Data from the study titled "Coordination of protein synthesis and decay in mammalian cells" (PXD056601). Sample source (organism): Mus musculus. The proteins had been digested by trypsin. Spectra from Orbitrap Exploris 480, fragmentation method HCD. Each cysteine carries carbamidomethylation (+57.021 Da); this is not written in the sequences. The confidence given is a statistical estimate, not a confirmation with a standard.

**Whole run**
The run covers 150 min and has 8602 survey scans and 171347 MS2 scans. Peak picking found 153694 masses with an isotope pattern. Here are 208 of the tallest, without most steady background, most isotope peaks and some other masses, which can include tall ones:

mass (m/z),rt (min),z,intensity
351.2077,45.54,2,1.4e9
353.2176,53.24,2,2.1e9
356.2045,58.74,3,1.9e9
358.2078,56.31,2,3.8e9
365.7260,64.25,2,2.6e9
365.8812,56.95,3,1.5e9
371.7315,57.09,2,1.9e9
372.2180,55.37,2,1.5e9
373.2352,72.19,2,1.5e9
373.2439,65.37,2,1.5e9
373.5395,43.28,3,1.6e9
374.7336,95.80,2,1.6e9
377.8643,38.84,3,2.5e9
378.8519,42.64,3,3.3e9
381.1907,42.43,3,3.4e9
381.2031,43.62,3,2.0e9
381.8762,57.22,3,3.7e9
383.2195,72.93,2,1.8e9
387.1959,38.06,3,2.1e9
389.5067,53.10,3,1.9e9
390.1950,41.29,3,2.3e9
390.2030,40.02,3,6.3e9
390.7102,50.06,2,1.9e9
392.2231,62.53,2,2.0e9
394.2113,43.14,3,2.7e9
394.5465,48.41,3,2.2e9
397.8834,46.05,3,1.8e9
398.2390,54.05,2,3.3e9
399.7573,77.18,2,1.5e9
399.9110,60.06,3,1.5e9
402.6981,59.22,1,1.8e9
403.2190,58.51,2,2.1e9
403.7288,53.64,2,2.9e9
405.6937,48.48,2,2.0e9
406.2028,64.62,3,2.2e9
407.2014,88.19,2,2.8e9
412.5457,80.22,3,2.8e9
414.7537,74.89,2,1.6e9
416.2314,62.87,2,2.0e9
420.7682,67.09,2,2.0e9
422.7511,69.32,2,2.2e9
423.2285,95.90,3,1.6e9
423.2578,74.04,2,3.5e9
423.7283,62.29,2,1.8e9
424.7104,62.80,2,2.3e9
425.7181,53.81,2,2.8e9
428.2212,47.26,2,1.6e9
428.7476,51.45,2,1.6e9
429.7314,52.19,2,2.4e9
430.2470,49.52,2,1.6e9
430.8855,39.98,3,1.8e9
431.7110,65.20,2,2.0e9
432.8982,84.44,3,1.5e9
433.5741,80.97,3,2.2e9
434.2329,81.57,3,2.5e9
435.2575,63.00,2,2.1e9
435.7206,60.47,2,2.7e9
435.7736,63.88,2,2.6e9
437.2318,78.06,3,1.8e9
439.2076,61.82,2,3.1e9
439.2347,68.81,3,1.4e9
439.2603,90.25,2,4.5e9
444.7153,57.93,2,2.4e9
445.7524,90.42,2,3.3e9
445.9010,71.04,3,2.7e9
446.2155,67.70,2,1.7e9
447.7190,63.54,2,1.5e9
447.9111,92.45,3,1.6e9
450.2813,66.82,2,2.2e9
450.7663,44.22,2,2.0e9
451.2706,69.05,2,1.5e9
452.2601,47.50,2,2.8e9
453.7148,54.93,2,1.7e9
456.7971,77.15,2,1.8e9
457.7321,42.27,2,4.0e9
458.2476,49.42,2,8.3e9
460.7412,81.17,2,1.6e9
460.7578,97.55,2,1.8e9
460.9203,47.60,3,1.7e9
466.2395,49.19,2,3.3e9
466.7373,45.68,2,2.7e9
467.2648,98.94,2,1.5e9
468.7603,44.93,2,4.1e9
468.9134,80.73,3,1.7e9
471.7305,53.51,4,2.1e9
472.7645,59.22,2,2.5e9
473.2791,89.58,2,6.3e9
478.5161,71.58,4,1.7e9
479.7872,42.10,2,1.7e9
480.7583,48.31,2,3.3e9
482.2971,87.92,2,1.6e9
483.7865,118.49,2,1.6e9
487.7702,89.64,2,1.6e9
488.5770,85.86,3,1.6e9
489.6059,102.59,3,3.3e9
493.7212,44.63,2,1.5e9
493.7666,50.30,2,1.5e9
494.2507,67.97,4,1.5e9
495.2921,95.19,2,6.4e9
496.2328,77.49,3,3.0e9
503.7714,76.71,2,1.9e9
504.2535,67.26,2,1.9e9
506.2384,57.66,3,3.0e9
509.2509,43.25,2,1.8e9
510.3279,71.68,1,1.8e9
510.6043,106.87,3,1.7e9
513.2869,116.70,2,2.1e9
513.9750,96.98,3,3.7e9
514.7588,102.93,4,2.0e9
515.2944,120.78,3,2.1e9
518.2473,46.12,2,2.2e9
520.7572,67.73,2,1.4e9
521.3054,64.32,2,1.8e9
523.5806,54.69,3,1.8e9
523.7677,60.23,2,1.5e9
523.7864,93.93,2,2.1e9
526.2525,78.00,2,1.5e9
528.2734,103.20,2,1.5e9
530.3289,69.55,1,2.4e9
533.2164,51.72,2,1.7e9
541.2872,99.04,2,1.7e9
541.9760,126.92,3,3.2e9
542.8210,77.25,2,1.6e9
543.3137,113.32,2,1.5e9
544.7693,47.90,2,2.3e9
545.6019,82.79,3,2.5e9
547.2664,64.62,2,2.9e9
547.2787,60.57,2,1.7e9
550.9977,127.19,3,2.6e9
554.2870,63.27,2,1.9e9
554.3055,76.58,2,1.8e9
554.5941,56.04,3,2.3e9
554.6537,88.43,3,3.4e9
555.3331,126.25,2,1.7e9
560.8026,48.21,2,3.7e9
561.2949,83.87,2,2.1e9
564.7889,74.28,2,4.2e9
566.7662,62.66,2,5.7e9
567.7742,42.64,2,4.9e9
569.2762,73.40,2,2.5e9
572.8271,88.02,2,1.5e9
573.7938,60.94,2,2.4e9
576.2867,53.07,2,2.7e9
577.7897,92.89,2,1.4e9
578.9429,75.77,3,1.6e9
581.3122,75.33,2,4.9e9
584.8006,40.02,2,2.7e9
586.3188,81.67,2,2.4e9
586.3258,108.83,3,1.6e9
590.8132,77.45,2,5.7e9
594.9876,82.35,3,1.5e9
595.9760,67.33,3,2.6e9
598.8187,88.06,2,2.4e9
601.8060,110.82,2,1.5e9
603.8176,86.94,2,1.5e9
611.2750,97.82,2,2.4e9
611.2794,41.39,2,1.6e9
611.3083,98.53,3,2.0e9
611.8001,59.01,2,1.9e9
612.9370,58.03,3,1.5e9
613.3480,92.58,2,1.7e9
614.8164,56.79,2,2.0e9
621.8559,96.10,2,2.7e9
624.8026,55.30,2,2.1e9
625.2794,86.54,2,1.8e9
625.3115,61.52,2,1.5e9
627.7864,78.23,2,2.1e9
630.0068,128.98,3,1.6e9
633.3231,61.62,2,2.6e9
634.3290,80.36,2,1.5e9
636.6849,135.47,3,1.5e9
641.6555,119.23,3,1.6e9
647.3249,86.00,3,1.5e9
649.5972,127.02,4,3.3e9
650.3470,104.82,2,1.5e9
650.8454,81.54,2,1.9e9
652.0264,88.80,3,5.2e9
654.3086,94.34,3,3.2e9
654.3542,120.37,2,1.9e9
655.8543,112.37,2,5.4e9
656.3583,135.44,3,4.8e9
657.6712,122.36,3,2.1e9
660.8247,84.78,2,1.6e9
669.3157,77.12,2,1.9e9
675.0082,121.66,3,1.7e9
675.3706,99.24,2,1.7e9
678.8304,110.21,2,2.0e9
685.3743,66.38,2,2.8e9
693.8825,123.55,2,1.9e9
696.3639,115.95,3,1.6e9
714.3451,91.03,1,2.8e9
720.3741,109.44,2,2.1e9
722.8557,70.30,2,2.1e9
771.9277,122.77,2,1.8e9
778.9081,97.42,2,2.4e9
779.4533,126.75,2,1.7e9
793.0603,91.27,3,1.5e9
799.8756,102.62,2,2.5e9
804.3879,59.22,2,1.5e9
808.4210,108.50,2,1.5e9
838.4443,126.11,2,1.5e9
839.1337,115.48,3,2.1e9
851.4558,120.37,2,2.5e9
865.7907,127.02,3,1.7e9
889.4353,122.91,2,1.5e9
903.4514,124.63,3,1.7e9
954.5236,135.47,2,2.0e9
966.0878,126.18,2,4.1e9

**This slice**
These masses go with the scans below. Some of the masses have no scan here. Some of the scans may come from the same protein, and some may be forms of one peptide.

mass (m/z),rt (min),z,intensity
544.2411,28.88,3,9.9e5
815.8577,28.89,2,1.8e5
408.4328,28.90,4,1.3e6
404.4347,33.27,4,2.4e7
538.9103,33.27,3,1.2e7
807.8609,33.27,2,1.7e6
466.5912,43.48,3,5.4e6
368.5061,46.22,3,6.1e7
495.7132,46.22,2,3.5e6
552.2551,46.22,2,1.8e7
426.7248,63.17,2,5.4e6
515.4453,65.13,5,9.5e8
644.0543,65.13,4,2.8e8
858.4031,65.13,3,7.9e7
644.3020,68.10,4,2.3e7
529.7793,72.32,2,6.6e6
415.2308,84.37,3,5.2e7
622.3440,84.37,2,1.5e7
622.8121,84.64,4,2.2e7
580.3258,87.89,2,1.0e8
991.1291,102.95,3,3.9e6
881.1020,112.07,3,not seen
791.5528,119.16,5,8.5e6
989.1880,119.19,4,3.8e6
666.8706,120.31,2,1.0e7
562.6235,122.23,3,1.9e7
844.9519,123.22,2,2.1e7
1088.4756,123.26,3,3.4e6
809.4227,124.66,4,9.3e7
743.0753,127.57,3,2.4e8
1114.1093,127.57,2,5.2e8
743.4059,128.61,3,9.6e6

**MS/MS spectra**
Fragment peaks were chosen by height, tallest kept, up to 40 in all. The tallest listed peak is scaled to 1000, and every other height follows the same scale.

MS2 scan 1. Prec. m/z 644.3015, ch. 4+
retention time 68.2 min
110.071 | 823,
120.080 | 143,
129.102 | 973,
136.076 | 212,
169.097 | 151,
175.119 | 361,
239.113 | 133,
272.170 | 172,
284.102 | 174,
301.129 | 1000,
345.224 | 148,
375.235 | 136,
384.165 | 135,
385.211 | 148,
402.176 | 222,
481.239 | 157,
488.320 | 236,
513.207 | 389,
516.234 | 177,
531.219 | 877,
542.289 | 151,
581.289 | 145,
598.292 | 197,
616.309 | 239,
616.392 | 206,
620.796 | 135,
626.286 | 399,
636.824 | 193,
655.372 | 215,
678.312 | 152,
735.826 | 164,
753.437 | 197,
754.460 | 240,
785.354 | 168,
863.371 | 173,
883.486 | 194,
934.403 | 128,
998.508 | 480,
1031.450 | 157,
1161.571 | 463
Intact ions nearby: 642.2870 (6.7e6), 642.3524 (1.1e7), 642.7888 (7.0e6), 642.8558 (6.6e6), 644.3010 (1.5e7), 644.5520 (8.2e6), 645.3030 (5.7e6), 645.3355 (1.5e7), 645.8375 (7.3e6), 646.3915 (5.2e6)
Plausible peptides:
1) ADKDYHFKVDN(deam)DENEHQLSLR | 80%
2) ADKDYHFKVDNDEN(deam)EHQLSLR | 10%
Same sequence; the site is what is uncertain.
Protein: Nucleophosmin (Npm1, Q61937)
Fragment annotation (first sequence): {"imm(H)": 110.071, "y1": 175.119, "y4": 488.320, "imm(Y)": 136.076, "y6": 753.437, "y13++": 785.354, "y12++": 735.826, "y11++": 678.312, "imm(F)": 120.080, "y3": 375.235, "y10++": 620.796}

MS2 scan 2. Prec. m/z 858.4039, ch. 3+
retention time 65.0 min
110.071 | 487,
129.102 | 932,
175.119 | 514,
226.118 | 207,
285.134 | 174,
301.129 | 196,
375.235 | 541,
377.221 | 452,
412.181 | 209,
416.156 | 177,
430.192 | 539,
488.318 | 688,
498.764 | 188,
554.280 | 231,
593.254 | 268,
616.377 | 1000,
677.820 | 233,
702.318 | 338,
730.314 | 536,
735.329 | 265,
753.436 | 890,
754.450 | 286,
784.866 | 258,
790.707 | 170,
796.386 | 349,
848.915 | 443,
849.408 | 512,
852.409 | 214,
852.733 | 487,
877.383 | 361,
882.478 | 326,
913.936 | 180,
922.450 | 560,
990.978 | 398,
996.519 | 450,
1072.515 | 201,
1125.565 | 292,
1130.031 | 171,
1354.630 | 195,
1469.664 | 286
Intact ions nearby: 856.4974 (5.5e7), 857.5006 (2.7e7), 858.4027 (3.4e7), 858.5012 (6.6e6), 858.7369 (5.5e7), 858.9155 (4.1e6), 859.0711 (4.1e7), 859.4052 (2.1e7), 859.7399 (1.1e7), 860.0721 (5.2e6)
Plausible peptides:
1) ADKDYHFKVDNDENEHQLSLR | 99%
Protein: Nucleophosmin (Npm1, Q61937)
Fragment annotation: {"y5": 616.377, "y6": 753.436, "y4": 488.318, "y15++": 922.450, "y3": 375.235, "b4": 430.192, "b6": 730.314, "y1": 175.119, "imm(H)": 110.071, "prec-NH3+++": 852.733, "y6++": 377.221, "y8": 996.519, "y14++": 848.915, "y16++": 990.978, "b7": 877.383, "y19+++": 796.386, "a6": 702.318, "y7": 882.478, "y9": 1125.565, "y12": 1469.664, "b5": 593.254, "y12++": 735.329, "y13++": 784.866, "y11++": 677.820, "y9-H2O++": 554.280, "b4-H2O": 412.181, "y17++": 1072.515, "YH internal": 301.129, "y11": 1354.630, "y8++": 498.764, "y15-NH3++": 913.936, "DYH internal": 416.156, "HF internal": 285.134, "y18++": 1130.031}

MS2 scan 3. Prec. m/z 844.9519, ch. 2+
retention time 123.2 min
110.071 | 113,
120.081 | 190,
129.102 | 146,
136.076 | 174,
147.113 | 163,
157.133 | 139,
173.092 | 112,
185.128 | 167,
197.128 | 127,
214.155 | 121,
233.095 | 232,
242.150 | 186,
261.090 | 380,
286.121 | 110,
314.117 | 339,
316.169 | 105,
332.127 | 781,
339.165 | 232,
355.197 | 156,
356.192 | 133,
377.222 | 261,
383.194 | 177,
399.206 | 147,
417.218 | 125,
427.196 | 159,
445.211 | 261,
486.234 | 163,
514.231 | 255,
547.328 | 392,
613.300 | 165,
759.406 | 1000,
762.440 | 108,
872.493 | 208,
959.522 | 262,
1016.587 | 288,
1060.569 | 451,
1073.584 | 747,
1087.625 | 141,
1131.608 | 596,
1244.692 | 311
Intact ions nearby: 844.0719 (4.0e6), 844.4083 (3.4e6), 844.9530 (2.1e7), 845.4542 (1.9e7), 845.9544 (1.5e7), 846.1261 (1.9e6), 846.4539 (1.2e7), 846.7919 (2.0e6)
Plausible peptides:
1) EMALLATSLPDGIMVK | 99%
Protein: (E3-independent) E2 ubiquitin-conjugating enzyme UBE2O (Ube2o, Q6ZPJ3)
Fragment annotation: {"y7": 759.406, "b3": 332.127, "y11": 1131.608, "y10": 1060.569, "y5": 547.328, "b2": 261.090, "b3-H2O": 314.117, "y12": 1244.692, "y9": 959.522, "b4": 445.211, "y3": 377.222, "PDGIM internal": 514.231, "a2": 233.095, "y8": 872.493, "LPDG internal": 383.194, "AL internal": 185.128, "PDGIMV internal": 613.300, "y1": 147.113, "y1-H2O": 129.102, "AL-CO internal": 157.133, "a4": 417.218, "AT internal": 173.092, "MAL internal": 316.169}

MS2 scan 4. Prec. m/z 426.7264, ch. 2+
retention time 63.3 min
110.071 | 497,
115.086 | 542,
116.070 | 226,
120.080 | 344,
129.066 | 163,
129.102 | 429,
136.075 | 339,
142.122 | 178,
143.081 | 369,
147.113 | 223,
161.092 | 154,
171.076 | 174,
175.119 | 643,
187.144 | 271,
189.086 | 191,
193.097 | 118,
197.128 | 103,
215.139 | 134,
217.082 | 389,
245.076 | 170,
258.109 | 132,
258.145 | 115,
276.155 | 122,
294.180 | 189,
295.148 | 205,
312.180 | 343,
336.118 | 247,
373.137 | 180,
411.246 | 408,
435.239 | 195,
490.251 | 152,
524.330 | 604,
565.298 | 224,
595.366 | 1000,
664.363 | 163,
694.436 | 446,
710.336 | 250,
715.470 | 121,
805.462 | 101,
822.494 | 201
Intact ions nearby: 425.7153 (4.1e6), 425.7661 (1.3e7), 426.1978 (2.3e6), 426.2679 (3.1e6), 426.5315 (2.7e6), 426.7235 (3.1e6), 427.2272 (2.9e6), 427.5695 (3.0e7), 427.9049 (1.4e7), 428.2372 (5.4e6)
Plausible peptides:
1) STVGVDFK | 99%
Protein: Ras-related protein Rab-12 (Rab12, P35283)
Fragment annotation: {"y1-H2O": 129.102, "imm(F)": 120.080, "y5": 565.298, "y1": 147.113, "b2": 189.086, "y2": 294.180, "b2-H2O": 171.076, "y6": 664.363, "a2": 161.092}
Further peaks fit a co-eluting peptide: LTDEQVALVHR (3+, m/z 427.57): y1 175.119, b2 215.139, y3 411.246, y4 524.330, y5 595.366, y6 694.436, y7 822.494

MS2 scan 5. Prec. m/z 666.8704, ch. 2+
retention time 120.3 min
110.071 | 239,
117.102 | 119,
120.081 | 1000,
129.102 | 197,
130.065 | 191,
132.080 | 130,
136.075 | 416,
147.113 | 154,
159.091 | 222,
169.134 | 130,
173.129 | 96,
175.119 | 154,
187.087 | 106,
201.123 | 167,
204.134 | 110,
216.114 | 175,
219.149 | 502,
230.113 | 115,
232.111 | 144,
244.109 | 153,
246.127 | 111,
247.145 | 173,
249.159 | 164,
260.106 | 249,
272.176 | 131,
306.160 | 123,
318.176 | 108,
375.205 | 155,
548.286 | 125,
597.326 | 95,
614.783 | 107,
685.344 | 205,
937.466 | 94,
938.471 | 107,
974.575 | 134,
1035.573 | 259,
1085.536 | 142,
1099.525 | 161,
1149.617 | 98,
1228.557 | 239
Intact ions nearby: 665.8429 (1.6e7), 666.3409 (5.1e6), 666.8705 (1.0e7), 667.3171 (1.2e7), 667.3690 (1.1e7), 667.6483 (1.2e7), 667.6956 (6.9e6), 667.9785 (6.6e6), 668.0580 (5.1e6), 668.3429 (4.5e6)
Plausible peptides:
1) VCVSLLGTWIGK | 90%
Protein: (E3-independent) E2 ubiquitin-conjugating enzyme UBE2O (Ube2o, Q6ZPJ3)
Fragment annotation: {"b2": 260.106, "imm(W)": 159.091, "y1-H2O": 129.102, "y1": 147.113, "a2": 232.111, "y9": 974.575, "y2": 204.134}
Further peaks fit a co-eluting peptide: GWTQWIEGDELHLEMR (3+, m/z 667.32): y1 175.119, b2 244.109, y2 306.160, y4 548.286, y5 685.344, y9 1099.525, y10 1228.557

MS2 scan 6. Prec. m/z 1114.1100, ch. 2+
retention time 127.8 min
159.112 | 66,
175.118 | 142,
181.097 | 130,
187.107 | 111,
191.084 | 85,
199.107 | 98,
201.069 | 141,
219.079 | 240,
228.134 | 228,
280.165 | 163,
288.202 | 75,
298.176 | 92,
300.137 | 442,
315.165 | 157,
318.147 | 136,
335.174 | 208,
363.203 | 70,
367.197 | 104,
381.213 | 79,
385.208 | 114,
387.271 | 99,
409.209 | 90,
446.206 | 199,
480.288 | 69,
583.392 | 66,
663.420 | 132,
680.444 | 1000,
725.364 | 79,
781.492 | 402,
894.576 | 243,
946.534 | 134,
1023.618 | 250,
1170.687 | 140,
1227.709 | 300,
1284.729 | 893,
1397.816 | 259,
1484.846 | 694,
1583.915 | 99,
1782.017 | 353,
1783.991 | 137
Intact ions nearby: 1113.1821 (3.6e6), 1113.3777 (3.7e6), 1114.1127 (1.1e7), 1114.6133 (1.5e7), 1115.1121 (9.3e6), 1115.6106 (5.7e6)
Plausible peptides:
1) MSVQPTVSLGGFEITPPVVLR | 99%
Protein: Nucleophosmin (Npm1, Q61937)
Fragment annotation: {"y6": 680.444, "y12": 1284.729, "y14": 1484.846, "b3-H2O": 300.137, "y7": 781.492, "y17": 1782.017, "y11": 1227.709, "y13": 1397.816, "y9": 1023.618, "y8": 894.576, "b2": 219.079, "VQ internal": 228.134, "b4": 446.206, "PTV-H2O internal": 280.165, "SVQ internal": 315.165, "y1": 175.118, "b2-H2O": 201.069, "y10": 1170.687, "b3": 318.147, "y18-H2O++": 946.534, "y6-NH3": 663.420, "PT-H2O internal": 181.097, "PTVS internal": 385.208, "SV internal": 187.107, "y15": 1583.915, "y3": 387.271, "PT internal": 199.107, "PTV internal": 298.176, "a2": 191.084, "b7-H2O": 725.364, "y2": 288.202, "y5": 583.392, "SV-CO internal": 159.112}

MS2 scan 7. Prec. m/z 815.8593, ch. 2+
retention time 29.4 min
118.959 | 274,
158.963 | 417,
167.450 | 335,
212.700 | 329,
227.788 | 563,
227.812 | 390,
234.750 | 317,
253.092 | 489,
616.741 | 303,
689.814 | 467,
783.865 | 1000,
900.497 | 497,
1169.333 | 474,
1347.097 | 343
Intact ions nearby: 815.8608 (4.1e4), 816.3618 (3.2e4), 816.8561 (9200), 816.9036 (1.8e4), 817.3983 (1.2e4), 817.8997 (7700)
Plausible peptides:
1) DHSM(ox)EDPDKKGEAR | 60%
Protein: (E3-independent) E2 ubiquitin-conjugating enzyme UBE2O (Ube2o, Q6ZPJ3), if the peptide is right
Fragment annotation: {"prec-CH4SO++": 783.865, "y8": 900.497, "b2": 253.092, "y12++": 689.814}

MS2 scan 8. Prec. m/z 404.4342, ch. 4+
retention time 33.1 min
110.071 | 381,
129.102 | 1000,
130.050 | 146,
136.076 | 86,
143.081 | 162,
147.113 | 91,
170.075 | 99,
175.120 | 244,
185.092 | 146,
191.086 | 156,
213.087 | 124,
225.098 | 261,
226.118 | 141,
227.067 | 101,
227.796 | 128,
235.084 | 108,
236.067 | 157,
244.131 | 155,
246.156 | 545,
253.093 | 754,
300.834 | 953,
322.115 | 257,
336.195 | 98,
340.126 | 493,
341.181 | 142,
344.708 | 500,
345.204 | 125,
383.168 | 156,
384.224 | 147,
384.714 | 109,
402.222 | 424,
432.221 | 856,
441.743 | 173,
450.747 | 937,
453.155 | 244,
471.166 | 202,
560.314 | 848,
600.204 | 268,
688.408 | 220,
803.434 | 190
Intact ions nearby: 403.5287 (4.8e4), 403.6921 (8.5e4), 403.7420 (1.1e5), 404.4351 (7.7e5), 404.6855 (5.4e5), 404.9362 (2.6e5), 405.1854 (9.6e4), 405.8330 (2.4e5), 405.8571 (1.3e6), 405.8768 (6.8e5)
Plausible peptides:
1) DHSMEDPDKKGEAR | 99%
Protein: (E3-independent) E2 ubiquitin-conjugating enzyme UBE2O (Ube2o, Q6ZPJ3)
Fragment annotation: {"y8+++": 300.834, "y8++": 450.747, "y4": 432.221, "y5": 560.314, "b2": 253.093, "y2": 246.156, "y6++": 344.708, "b3": 340.126, "y7++": 402.222, "imm(H)": 110.071, "b5": 600.204, "a2": 225.098, "b3-H2O": 322.115, "y1": 175.120, "b4-H2O": 453.155, "y6": 688.408, "b4": 471.166, "y7": 803.434, "y8-H2O++": 441.743, "DK internal": 244.131, "DP-CO internal": 185.092, "PDK internal": 341.181, "DP internal": 213.087, "b2-H2O": 235.084, "y6-NH3++": 336.195}

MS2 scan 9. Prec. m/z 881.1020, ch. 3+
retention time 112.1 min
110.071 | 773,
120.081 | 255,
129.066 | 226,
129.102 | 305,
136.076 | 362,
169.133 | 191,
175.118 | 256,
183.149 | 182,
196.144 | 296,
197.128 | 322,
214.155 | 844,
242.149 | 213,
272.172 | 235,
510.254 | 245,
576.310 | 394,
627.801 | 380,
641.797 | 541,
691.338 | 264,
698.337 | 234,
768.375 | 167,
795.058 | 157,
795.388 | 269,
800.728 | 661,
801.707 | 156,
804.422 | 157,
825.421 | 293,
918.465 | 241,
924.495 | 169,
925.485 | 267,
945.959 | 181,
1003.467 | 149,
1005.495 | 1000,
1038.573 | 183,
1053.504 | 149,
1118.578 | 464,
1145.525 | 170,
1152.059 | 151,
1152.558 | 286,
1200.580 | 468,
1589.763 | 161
Plausible peptides:
1) QIPPTVDGMLGGYGHISNIDLNSSR | 99%
Protein: N-terminal Xaa-Pro-Lys N-methyltransferase 1 (Ntmt1, Q8R2U4)
Fragment annotation: {"y9": 1005.495, "a2": 214.155, "imm(H)": 110.071, "y23+++": 800.728, "y23++": 1200.580, "y10": 1118.578, "y5": 576.310, "imm(Y)": 136.076, "y22++ M+1": 1152.558, "y15++": 795.388, "y6": 691.338, "y1": 175.118, "PPTVD internal": 510.254, "y8": 918.465, "b2": 242.149, "y18++": 945.959, "y22+++": 768.375, "y15": 1589.763, "y7": 804.422, "y22++": 1152.059, "y19++": 1003.467}

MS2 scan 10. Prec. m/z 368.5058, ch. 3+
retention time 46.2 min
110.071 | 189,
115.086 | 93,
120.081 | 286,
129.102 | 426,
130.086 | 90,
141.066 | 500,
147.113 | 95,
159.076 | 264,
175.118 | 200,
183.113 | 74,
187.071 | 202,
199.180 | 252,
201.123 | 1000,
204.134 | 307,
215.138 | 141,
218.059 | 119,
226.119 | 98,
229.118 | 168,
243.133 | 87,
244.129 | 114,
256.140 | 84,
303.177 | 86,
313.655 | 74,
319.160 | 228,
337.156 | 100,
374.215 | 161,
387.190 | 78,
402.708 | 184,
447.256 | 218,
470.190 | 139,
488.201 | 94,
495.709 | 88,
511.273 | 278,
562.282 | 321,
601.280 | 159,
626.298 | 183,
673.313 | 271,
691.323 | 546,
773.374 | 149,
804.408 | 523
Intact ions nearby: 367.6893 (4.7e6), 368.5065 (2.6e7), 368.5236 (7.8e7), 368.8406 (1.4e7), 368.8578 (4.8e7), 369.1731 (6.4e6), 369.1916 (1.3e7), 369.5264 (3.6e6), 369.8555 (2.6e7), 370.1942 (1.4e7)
Plausible peptides:
1) LGCFDHAQR | 99%
Protein: (E3-independent) E2 ubiquitin-conjugating enzyme UBE2O (Ube2o, Q6ZPJ3)
Fragment annotation: {"imm(F)": 120.081, "y4": 511.273, "y1": 175.118, "imm(H)": 110.071, "y5": 626.298, "y3": 374.215, "y6": 773.374, "y8++": 495.709, "y2": 303.177, "y4++": 256.140, "y6++": 387.190, "y5++": 313.655}

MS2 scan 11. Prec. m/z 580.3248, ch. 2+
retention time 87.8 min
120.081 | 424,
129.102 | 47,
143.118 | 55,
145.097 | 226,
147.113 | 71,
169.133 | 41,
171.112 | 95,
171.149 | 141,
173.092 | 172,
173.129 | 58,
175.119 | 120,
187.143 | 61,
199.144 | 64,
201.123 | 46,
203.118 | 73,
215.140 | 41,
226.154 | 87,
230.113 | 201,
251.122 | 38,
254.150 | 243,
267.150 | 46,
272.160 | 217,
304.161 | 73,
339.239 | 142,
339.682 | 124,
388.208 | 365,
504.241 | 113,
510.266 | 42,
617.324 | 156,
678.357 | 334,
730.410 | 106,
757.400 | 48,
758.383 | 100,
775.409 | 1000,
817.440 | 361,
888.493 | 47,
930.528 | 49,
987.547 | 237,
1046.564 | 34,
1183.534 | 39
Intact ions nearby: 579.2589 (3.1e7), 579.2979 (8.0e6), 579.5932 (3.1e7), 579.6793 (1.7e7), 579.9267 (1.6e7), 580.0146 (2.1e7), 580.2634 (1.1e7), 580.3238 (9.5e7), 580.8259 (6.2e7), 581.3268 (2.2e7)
Plausible peptides:
1) TAGLSLLAEER | 90%
Protein: N-terminal Xaa-Pro-Lys N-methyltransferase 1 (Ntmt1, Q8R2U4)
Fragment annotation: {"y7": 817.440, "y9": 987.547, "a2": 145.097, "b3": 230.113, "b2": 173.092, "y5": 617.324, "y1": 175.119, "y4": 504.241, "y6": 730.410, "y2": 304.161, "y8": 930.528}
Further peaks fit a co-eluting peptide: LGTLPPAFSTR (2+, m/z 580.33): b2 171.112, b3 272.160, y4 510.266, y6 678.357, y7 775.409, y8 888.493, y10 1046.564

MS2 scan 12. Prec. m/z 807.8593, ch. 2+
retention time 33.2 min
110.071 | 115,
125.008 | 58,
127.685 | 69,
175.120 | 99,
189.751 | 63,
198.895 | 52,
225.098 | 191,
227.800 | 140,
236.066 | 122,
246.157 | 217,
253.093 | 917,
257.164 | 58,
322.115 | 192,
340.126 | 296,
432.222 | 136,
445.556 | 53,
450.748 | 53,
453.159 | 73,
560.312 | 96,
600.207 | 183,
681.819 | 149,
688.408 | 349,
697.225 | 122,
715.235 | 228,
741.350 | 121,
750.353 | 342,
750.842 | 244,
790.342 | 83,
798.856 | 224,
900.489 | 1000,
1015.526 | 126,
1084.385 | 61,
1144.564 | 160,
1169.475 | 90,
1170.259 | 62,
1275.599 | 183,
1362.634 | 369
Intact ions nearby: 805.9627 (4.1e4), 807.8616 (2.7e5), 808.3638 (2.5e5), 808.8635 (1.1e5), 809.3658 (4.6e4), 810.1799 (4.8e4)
Same neutral mass as scan 8, in a different charge state and at about the same time. Shared peaks include that scan's b3, b5, y1, y2, y4, y5, y6 and y8++.
Plausible peptides:
1) DHSMEDPDKKGEAR | 99%
Protein: (E3-independent) E2 ubiquitin-conjugating enzyme UBE2O (Ube2o, Q6ZPJ3)
Fragment annotation: {"y8": 900.489, "b2": 253.093, "y12": 1362.634, "y6": 688.408, "y13++": 750.353, "b3": 340.126, "b6": 715.235, "prec-H2O++": 798.856, "y2": 246.157, "b3-H2O": 322.115, "a2": 225.098, "b5": 600.207, "y11": 1275.599, "y10": 1144.564, "y12++": 681.819, "y4": 432.222, "y9": 1015.526, "b6-H2O": 697.225, "y13-H2O++": 741.350, "imm(H)": 110.071, "y1": 175.120, "y5": 560.312, "b4-H2O": 453.159, "y8++": 450.748}

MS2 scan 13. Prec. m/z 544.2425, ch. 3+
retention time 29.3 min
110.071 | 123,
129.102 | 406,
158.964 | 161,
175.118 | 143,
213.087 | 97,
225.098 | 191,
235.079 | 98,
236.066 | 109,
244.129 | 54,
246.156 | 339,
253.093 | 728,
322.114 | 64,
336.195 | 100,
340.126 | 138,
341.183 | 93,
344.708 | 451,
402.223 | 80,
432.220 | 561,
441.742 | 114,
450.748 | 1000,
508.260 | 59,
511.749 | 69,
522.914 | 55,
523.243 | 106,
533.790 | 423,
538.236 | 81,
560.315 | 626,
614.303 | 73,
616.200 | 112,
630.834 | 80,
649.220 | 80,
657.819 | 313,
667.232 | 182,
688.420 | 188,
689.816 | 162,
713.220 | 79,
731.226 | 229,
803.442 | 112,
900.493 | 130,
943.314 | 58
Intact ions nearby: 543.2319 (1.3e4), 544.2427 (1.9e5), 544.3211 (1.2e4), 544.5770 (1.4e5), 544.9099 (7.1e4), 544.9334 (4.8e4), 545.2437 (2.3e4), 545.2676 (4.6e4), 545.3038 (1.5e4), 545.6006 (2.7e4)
Against scan 8, this peptide measures about 16.00 Da heavier. Shared peaks include scan 8's y2, y4, y5, y6, y6++, y7, y7++ and y8++. Shifted by that mass: scan 8's b5 to 616.200.
Plausible peptides:
1) DHSM(ox)EDPDKKGEAR | 99%
Protein: (E3-independent) E2 ubiquitin-conjugating enzyme UBE2O (Ube2o, Q6ZPJ3)
Fragment annotation: {"y8++": 450.748, "b2": 253.093, "y5": 560.315, "y4": 432.220, "y6++": 344.708, "y2": 246.156, "y12-CH4SO++": 657.819, "b6": 731.226, "a2": 225.098, "y6": 688.420, "b6-CH4SO": 667.232, "y12++": 689.816, "y1": 175.118, "b3": 340.126, "y8": 900.493, "imm(H)": 110.071, "y8-H2O++": 441.742, "b5": 616.200, "y7": 803.442, "y6-NH3++": 336.195, "b2-H2O": 235.079, "DP internal": 213.087, "PDK internal": 341.183, "prec-H2O+++": 538.236, "y7++": 402.223, "b6-H2O": 713.220, "b3-H2O": 322.114, "y9++": 508.260, "b8": 943.314, "DK internal": 244.129}

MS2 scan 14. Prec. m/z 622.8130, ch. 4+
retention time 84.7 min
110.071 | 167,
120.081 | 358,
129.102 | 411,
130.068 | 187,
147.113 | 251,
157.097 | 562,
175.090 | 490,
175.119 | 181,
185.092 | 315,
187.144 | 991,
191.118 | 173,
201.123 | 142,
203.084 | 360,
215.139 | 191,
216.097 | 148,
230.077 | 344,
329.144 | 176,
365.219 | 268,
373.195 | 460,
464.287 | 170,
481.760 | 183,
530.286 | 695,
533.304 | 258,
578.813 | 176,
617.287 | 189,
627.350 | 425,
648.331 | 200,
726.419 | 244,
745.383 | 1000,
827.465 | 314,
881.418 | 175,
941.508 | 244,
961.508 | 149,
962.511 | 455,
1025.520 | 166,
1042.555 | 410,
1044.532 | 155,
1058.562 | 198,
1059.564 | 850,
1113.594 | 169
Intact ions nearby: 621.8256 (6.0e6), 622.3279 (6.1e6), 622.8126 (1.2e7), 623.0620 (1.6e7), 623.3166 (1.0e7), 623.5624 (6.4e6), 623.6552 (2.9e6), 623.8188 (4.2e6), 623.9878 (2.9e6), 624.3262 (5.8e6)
Plausible peptides:
1) TLDNVAIAEEEKMEAVPDTERK | 90%
Protein: (E3-independent) E2 ubiquitin-conjugating enzyme UBE2O (Ube2o, Q6ZPJ3)
Fragment annotation: {"y6": 745.383, "a2": 187.144, "y6++": 373.195, "y1-H2O": 129.102, "y4": 533.304, "y1": 147.113, "y5": 648.331, "b2": 215.139, "DNV internal": 329.144, "y15++": 881.418, "y9": 1044.532}

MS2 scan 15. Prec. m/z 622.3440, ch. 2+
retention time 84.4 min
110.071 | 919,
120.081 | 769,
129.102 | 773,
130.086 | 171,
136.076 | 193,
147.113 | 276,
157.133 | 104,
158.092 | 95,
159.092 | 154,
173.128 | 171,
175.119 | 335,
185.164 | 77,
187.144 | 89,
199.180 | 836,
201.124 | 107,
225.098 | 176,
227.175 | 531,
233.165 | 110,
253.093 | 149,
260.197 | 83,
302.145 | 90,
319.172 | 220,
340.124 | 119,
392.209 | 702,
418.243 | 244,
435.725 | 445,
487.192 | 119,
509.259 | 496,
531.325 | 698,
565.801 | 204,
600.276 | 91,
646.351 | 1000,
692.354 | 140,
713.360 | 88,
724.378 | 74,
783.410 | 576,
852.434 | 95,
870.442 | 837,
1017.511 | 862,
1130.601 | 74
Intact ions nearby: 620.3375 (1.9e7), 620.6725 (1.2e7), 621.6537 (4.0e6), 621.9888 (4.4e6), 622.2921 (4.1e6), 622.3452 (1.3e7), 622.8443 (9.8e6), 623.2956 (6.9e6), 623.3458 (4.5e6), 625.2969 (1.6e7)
Plausible peptides:
1) LLFSHDLVSGR | 99%
Protein: (E3-independent) E2 ubiquitin-conjugating enzyme UBE2O (Ube2o, Q6ZPJ3)
Fragment annotation: {"y6": 646.351, "imm(H)": 110.071, "y9": 1017.511, "y8": 870.442, "a2": 199.180, "imm(F)": 120.081, "y7++": 392.209, "y5": 531.325, "y7": 783.410, "b2": 227.175, "y9++": 509.259, "y8++": 435.725, "y1": 175.119, "y4": 418.243, "y3": 319.172, "y10++": 565.801, "SH internal": 225.098, "HD internal": 253.093, "FSHD internal": 487.192, "SHD internal": 340.124, "y1-NH3": 158.092, "y8-H2O": 852.434, "y3-NH3": 302.145, "b6": 713.360, "y10": 1130.601}

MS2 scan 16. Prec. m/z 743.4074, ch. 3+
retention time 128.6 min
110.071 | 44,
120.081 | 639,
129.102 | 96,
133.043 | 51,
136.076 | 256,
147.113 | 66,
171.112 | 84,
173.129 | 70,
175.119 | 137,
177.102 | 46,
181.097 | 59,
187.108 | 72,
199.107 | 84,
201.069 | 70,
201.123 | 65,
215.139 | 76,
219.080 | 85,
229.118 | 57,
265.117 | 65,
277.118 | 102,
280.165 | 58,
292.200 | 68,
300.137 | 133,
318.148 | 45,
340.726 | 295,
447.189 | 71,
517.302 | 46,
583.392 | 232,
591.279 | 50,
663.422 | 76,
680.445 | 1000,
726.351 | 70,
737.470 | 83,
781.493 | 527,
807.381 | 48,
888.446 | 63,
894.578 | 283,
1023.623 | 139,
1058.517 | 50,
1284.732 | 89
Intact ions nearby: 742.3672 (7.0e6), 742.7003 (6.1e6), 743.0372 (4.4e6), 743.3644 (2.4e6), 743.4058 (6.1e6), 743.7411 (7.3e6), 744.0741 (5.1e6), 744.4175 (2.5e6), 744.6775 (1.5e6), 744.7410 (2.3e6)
Compared with scan 6, the neutral mass is about 0.99 Da heavier. Recurring here: scan 6's b3, y1, y5, y6, y7, y8, y9 and y12. Moved by the same mass: that scan's b4 to 447.189.
Plausible peptides:
1) MSVQ(deam)PTVSLGGFEITPPVVLR | 95%
2) MSVQPTVSLGGFEITPPVVLR picked at isotope +1 | 5%
Either deamidation, or the instrument picked a heavier isotope.
Protein: Nucleophosmin (Npm1, Q61937)
Fragment annotation (first sequence): {"y6": 680.445, "imm(F)": 120.081, "y7": 781.493, "y6++": 340.726, "y8": 894.578, "y5": 583.392, "y9": 1023.623, "y1": 175.119, "b3-H2O": 300.137, "FE internal": 277.118, "y12": 1284.732, "b2": 219.080, "LG internal": 171.112, "PT internal": 199.107, "IT internal": 215.139, "y6-NH3": 663.422, "SV internal": 187.108, "b4": 447.189, "TV-CO internal": 173.129, "b2-H2O": 201.069, "b7-H2O": 726.351, "y5++": 292.200, "TV internal": 201.123, "PT-H2O internal": 181.097, "VQ(deam) internal": 229.118, "b11": 1058.517, "b3": 318.148}

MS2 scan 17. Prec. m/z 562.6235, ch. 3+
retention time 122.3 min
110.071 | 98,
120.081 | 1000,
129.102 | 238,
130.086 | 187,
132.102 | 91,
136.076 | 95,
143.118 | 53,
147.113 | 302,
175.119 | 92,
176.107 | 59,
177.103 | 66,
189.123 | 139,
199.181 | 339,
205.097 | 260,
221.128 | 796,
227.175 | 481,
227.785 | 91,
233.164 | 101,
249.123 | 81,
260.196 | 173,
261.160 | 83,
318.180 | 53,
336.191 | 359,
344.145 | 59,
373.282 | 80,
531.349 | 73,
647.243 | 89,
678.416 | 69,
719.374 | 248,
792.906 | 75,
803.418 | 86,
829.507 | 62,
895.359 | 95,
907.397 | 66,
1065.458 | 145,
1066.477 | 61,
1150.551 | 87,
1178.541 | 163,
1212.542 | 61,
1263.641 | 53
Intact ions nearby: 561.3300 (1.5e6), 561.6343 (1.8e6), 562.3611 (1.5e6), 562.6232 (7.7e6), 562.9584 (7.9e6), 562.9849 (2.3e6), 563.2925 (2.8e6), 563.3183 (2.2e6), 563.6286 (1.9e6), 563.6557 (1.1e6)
Plausible peptides:
1) TFEDRMDLFSALIK | 99%
Protein: (E3-independent) E2 ubiquitin-conjugating enzyme UBE2O (Ube2o, Q6ZPJ3)
Fragment annotation: {"imm(F)": 120.081, "a2": 221.128, "LI internal": 227.175, "LI-CO internal": 199.181, "y1": 147.113, "y12++": 719.374, "y1-H2O": 129.102, "y1-NH3": 130.086, "y2": 260.196, "LF-CO internal": 233.164, "b7": 895.359, "LF internal": 261.160, "b2": 249.123, "y3": 373.282, "y13++": 792.906, "y5": 531.349, "y6": 678.416}

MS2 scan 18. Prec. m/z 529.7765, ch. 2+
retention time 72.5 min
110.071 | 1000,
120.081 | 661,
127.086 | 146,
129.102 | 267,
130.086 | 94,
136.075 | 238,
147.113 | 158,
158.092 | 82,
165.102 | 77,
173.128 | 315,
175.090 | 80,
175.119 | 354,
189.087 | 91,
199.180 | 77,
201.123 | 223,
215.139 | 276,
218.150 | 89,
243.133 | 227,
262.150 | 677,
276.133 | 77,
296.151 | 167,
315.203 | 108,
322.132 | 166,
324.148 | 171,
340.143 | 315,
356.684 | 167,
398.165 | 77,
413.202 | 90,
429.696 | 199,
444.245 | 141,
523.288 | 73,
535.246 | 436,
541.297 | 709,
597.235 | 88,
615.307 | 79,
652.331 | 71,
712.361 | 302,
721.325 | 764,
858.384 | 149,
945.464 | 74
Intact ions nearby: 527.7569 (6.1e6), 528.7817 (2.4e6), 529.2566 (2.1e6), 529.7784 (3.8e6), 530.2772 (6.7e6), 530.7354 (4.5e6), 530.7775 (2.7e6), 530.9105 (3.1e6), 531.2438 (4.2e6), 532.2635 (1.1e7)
Plausible peptides:
1) IEFQPPEAK | 99%
Protein: (E3-independent) E2 ubiquitin-conjugating enzyme UBE2O (Ube2o, Q6ZPJ3)
Fragment annotation: {"y5": 541.297, "imm(F)": 120.081, "b6": 712.361, "a2": 215.139, "y1-H2O": 129.102, "b2": 243.133, "y2-NH3": 201.123, "y1": 147.113, "y4": 444.245, "y1-NH3": 130.086, "y2": 218.150, "b5": 615.307, "FQ internal": 276.133, "y8": 945.464, "y5-H2O": 523.288, "y6-NH3": 652.331}

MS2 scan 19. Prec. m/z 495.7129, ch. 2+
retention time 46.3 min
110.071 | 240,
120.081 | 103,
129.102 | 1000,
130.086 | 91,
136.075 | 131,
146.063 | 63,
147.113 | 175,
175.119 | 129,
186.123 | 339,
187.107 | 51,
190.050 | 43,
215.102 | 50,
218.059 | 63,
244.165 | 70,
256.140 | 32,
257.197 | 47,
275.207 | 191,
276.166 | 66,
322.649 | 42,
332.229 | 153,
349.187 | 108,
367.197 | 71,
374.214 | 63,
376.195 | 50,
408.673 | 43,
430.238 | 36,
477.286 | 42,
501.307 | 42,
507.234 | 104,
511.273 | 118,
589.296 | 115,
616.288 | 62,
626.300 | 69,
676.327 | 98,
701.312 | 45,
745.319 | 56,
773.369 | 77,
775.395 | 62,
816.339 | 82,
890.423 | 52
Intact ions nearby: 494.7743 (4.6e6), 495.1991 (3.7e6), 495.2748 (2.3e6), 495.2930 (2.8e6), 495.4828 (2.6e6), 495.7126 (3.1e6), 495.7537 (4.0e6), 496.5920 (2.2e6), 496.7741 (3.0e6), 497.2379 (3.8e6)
Compared with scan 10, the neutral mass is about 113.08 Da lighter. The two peak together, so the shorter may have broken off the longer in the ion source. Recurring here: that scan's y1, y3, y4, y4++, y5 and y6.
Plausible peptides:
1) GCFDHAQR | 99%
Protein: (E3-independent) E2 ubiquitin-conjugating enzyme UBE2O (Ube2o, Q6ZPJ3)
Fragment annotation: {"imm(H)": 110.071, "y1": 175.119, "y4": 511.273, "imm(F)": 120.081, "y6": 773.369, "y5": 626.300, "y3": 374.214, "b2": 218.059, "y4++": 256.140}

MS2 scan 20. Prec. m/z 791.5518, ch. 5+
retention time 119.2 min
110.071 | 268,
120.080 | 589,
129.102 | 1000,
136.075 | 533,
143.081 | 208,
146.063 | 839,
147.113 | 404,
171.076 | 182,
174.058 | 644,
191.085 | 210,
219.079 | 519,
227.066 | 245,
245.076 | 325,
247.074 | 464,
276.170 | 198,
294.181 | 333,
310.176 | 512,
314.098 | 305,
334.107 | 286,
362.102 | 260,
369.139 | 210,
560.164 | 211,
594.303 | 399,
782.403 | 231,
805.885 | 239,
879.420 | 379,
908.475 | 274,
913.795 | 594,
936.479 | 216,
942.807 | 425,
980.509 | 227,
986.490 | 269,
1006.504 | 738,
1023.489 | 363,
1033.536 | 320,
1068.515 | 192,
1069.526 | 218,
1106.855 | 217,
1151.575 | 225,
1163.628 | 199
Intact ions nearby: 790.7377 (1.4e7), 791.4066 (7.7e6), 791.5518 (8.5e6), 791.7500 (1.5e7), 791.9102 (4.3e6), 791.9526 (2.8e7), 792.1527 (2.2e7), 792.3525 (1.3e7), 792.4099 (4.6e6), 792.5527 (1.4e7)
Plausible peptides:
1) (ac)-MEDSMDMDMSPLRPQNYLFGCELKADKDYHFK | 90%
Protein: Nucleophosmin (Npm1, Q61937)
Fragment annotation: {"y1-H2O": 129.102, "a1": 146.063, "b1": 174.058, "y22+++": 913.795, "imm(F)": 120.080, "imm(Y)": 136.075, "SM internal": 219.079, "MD internal": 247.074, "y23+++": 942.807, "y1": 147.113, "y4": 594.303, "y14++": 879.420, "y8": 1023.489, "y2": 294.181, "ED internal": 245.076, "DSM internal": 334.107, "y24+++": 986.490, "imm(H)": 110.071, "DMD internal": 362.102, "ED-H2O internal": 227.066, "y13++": 805.885, "y9": 1151.575, "y27+++": 1106.855, "SM-CO internal": 191.085, "y2-H2O": 276.170, "y26+++": 1068.515}

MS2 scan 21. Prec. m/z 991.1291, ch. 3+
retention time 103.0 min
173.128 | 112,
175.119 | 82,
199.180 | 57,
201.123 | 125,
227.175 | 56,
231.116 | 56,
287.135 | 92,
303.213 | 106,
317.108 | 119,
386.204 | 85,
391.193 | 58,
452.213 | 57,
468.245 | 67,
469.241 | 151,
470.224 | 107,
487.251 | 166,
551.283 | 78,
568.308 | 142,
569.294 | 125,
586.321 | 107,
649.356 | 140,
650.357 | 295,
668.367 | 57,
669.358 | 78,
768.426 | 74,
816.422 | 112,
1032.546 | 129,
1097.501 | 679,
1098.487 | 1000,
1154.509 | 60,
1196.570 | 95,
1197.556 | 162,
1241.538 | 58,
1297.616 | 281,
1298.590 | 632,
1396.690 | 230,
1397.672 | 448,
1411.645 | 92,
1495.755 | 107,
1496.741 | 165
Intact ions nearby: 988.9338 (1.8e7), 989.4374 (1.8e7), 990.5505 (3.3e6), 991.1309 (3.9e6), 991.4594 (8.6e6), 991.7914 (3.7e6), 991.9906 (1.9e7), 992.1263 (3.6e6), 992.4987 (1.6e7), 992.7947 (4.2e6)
Plausible peptides:
1) SNDLFPVHHLDNNEFCPGDFVVDKR | 60%
Protein: (E3-independent) E2 ubiquitin-conjugating enzyme UBE2O (Ube2o, Q6ZPJ3), if the peptide is right
Fragment annotation: {"y9": 1032.546, "b3": 317.108, "y2": 303.213, "y1": 175.119, "y8++": 468.245}

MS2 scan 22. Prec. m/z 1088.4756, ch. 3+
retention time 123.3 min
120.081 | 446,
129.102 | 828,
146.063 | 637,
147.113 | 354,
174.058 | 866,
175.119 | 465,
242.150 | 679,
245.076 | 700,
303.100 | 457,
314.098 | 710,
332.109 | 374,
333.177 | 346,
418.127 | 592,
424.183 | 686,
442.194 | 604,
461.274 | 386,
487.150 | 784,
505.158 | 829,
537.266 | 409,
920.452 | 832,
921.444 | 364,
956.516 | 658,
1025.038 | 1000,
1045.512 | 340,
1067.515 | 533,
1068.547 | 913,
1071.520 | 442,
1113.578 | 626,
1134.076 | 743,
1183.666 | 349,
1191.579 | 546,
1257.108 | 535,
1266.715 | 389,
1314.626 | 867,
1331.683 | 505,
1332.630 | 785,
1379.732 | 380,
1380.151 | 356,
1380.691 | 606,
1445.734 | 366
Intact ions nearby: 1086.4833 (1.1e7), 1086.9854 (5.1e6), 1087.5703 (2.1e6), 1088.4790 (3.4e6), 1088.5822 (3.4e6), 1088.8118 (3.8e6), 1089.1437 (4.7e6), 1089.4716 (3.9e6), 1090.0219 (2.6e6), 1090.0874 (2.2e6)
Relative to scan 20, the neutral mass is about 690.32 Da lighter. Shared peaks include scan 20's b1 and y1. Shifted by that mass: that scan's y8 to 333.177 (y3 here).
Plausible peptides:
1) (ac)-MEDSMDMDMSPLRPQNYLFGCELKADK | 99%
Protein: Nucleophosmin (Npm1, Q61937)
Fragment annotation: {"y17++": 1025.038, "y18++": 1068.547, "y22++": 1314.626, "b1": 174.058, "y8": 920.452, "b4": 505.158, "y1-H2O": 129.102, "b4-H2O": 487.150, "y19++": 1134.076, "EDS-H2O internal": 314.098, "ED internal": 245.076, "a1": 146.063, "b3": 418.127, "y20++": 1191.579, "y21++": 1257.108, "y9": 1067.515, "b2": 303.100, "imm(F)": 120.081, "y4": 461.274, "EDS internal": 332.109, "y23++": 1380.151, "y1": 147.113, "y3": 333.177}

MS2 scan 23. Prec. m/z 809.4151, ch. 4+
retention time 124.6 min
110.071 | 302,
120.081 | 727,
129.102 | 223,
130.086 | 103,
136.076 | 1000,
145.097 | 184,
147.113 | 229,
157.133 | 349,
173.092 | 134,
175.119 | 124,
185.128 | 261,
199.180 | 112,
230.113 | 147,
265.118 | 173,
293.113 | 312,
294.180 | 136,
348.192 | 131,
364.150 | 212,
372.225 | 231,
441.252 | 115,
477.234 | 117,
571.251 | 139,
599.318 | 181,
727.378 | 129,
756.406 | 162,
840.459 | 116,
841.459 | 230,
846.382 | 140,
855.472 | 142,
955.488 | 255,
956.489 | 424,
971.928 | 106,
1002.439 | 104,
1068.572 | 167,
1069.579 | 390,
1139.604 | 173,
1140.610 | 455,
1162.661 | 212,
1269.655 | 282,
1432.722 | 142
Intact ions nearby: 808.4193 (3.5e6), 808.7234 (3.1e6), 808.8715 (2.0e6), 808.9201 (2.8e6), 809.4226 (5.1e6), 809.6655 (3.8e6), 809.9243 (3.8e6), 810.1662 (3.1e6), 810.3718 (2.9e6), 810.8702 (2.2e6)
Compared with scan 11, the neutral mass is about 2075.00 Da heavier. Shared peaks include that scan's b2, b3 and y1.
Plausible peptides:
1) TAGLSLLAEERQENLPDEIYHVYSFALR | 60%
Protein: N-terminal Xaa-Pro-Lys N-methyltransferase 1 (Ntmt1, Q8R2U4), if the peptide is right
Fragment annotation: {"imm(Y)": 136.076, "imm(F)": 120.081, "imm(H)": 110.071, "a2": 145.097, "y6": 756.406, "b3": 230.113, "y7": 855.472, "b2": 173.092, "y1": 175.119}
Further peaks fit a co-eluting peptide: ALYEALDLQSAFFK (2+, m/z 808.42): y1 147.113, b2 185.128, y2 294.180, b3 348.192, y3 441.252, b4 477.234, y5 599.318, y6 727.378, y7 840.459, y8 955.488, y9 1068.572, y10 1139.604

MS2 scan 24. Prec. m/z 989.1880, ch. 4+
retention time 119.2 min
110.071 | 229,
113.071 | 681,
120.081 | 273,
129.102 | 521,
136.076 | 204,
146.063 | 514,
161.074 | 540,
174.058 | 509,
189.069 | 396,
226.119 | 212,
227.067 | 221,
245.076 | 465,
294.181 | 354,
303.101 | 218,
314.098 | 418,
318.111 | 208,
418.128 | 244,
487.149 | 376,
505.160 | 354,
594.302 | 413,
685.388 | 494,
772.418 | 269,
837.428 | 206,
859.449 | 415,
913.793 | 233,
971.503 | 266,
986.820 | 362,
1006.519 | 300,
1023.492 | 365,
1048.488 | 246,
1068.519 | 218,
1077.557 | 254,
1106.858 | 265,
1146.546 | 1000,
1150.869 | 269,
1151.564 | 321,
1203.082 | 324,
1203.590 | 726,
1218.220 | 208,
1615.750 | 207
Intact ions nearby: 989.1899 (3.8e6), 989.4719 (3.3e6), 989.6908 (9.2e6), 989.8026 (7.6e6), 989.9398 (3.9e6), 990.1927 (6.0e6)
Same neutral mass as scan 20, at another charge and at about the same time. Shared peaks include that scan's b1, y2, y4, y8, y22+++, y26+++ and y27+++.
Plausible peptides:
1) (ac)-MEDSMDMDMSPLRPQNYLFGCELKADKDYHFK | 90%
Protein: Nucleophosmin (Npm1, Q61937)
Fragment annotation: {"y1-H2O": 129.102, "a1": 146.063, "b1": 174.058, "y4": 594.302, "b4-H2O": 487.149, "y8": 1023.492, "b4": 505.160, "y2": 294.181, "imm(F)": 120.081, "y27+++": 1106.858, "b3": 418.128, "y22+++": 913.793, "imm(H)": 110.071, "y26+++": 1068.519, "b2": 303.101, "y6": 837.428, "imm(Y)": 136.076}
Further peaks fit a co-eluting peptide: GMEGSVLPVWSAHGEGYMAFSSPELQAK (3+, m/z 989.13): b2 189.069, b3 318.111, y6 685.388, y7 772.418, y8 859.449, y9 1006.519, y10 1077.557

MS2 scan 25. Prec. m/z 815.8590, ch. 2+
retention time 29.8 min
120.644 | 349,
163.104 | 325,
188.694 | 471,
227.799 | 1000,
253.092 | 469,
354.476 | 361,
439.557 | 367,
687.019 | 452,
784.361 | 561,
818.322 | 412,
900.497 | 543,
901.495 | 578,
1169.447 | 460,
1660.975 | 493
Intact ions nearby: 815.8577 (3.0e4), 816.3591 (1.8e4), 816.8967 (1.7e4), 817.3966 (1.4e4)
Plausible peptides:
1) DHSM(ox)EDPDKKGEAR | 60%
Protein: (E3-independent) E2 ubiquitin-conjugating enzyme UBE2O (Ube2o, Q6ZPJ3), if the peptide is right
Fragment annotation: {"y8 M+1": 901.495, "y8": 900.497, "b2": 253.092}

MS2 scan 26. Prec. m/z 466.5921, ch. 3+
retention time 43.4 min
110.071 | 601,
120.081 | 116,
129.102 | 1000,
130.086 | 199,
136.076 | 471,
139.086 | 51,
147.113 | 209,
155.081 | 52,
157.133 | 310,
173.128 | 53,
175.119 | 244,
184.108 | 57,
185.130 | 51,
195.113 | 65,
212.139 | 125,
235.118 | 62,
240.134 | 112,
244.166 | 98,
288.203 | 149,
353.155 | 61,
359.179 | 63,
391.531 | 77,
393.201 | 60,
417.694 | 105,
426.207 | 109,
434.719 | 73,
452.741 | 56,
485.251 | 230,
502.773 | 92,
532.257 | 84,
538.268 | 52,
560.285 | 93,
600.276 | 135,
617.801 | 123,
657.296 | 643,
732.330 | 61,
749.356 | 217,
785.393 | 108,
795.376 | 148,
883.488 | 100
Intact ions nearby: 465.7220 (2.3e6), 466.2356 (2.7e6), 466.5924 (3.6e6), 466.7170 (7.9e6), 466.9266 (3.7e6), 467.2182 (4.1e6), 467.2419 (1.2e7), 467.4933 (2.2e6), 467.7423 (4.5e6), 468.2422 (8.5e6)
Plausible peptides:
1) KEEKPEVQSPVK | 60%
Protein: (E3-independent) E2 ubiquitin-conjugating enzyme UBE2O (Ube2o, Q6ZPJ3), if the peptide is right
Fragment annotation: {"y1-H2O": 129.102, "y1": 147.113, "y1-NH3": 130.086, "b2-H2O": 240.134, "y8": 883.488}

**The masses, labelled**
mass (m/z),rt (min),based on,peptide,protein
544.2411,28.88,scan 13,DHSM(ox)EDPDKKGEAR,Ube2o
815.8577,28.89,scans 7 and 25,DHSM(ox)EDPDKKGEAR (uncertain),"Ube2o, if the peptide is right"
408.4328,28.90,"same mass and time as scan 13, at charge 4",DHSM(ox)EDPDKKGEAR,Ube2o
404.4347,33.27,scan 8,DHSMEDPDKKGEAR,Ube2o
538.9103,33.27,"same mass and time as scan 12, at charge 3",DHSMEDPDKKGEAR,Ube2o
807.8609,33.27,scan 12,DHSMEDPDKKGEAR,Ube2o
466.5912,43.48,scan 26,KEEKPEVQSPVK (uncertain),"Ube2o, if the peptide is right"
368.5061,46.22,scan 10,LGCFDHAQR,Ube2o
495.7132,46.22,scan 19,GCFDHAQR,Ube2o
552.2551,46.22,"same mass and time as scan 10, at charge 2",LGCFDHAQR,Ube2o
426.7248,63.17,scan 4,STVGVDFK,Rab12
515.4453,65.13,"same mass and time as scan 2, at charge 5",ADKDYHFKVDNDENEHQLSLR,Npm1
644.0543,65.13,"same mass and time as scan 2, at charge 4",ADKDYHFKVDNDENEHQLSLR,Npm1
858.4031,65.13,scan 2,ADKDYHFKVDNDENEHQLSLR,Npm1
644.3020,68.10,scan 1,ADKDYHFKVDN(deam)DENEHQLSLR (site uncertain),Npm1
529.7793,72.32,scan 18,IEFQPPEAK,Ube2o
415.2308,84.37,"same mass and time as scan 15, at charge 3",LLFSHDLVSGR,Ube2o
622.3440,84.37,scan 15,LLFSHDLVSGR,Ube2o
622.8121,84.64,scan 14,TLDNVAIAEEEKMEAVPDTERK,Ube2o
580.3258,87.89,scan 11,TAGLSLLAEER,Ntmt1
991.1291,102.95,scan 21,SNDLFPVHHLDNNEFCPGDFVVDKR (uncertain),"Ube2o, if the peptide is right"
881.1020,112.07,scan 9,QIPPTVDGMLGGYGHISNIDLNSSR,Ntmt1
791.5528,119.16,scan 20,(ac)-MEDSMDMDMSPLRPQNYLFGCELKADKDYHFK,Npm1
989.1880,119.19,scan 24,(ac)-MEDSMDMDMSPLRPQNYLFGCELKADKDYHFK,Npm1
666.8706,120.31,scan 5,VCVSLLGTWIGK,Ube2o
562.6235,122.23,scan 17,TFEDRMDLFSALIK,Ube2o
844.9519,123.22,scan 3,EMALLATSLPDGIMVK,Ube2o
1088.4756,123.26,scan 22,(ac)-MEDSMDMDMSPLRPQNYLFGCELKADK,Npm1
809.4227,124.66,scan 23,TAGLSLLAEERQENLPDEIYHVYSFALR (uncertain),"Ntmt1, if the peptide is right"
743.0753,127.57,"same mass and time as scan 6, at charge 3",MSVQPTVSLGGFEITPPVVLR,Npm1
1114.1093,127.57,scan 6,MSVQPTVSLGGFEITPPVVLR,Npm1
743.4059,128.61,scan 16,MSVQ(deam)PTVSLGGFEITPPVVLR,Npm1

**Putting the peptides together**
- Scans 1, 2, 6, 16, 20, 22 and 24: 4 peptides of Nucleophosmin (Npm1, Q61937). These scans cover residues 1-45 and 81-101 of its 292 residues.
- Scans 3, 5, 8, 10, 12, 13, 14, 15, 17, 18 and 19: 9 peptides of (E3-independent) E2 ubiquitin-conjugating enzyme UBE2O (Ube2o, Q6ZPJ3). These scans cover residues 54-64, 334-342, 404-417, 864-885, 941-949, 958-987 and 1036-1047 of its 1288 residues. Scans 7, 21, 25 and 26 may belong here too.
- Scans 9 and 11: 2 peptides of N-terminal Xaa-Pro-Lys N-methyltransferase 1 (Ntmt1, Q8R2U4). These scans cover residues 22-46 and 196-206 of its 223 residues. Scan 23 may belong here too.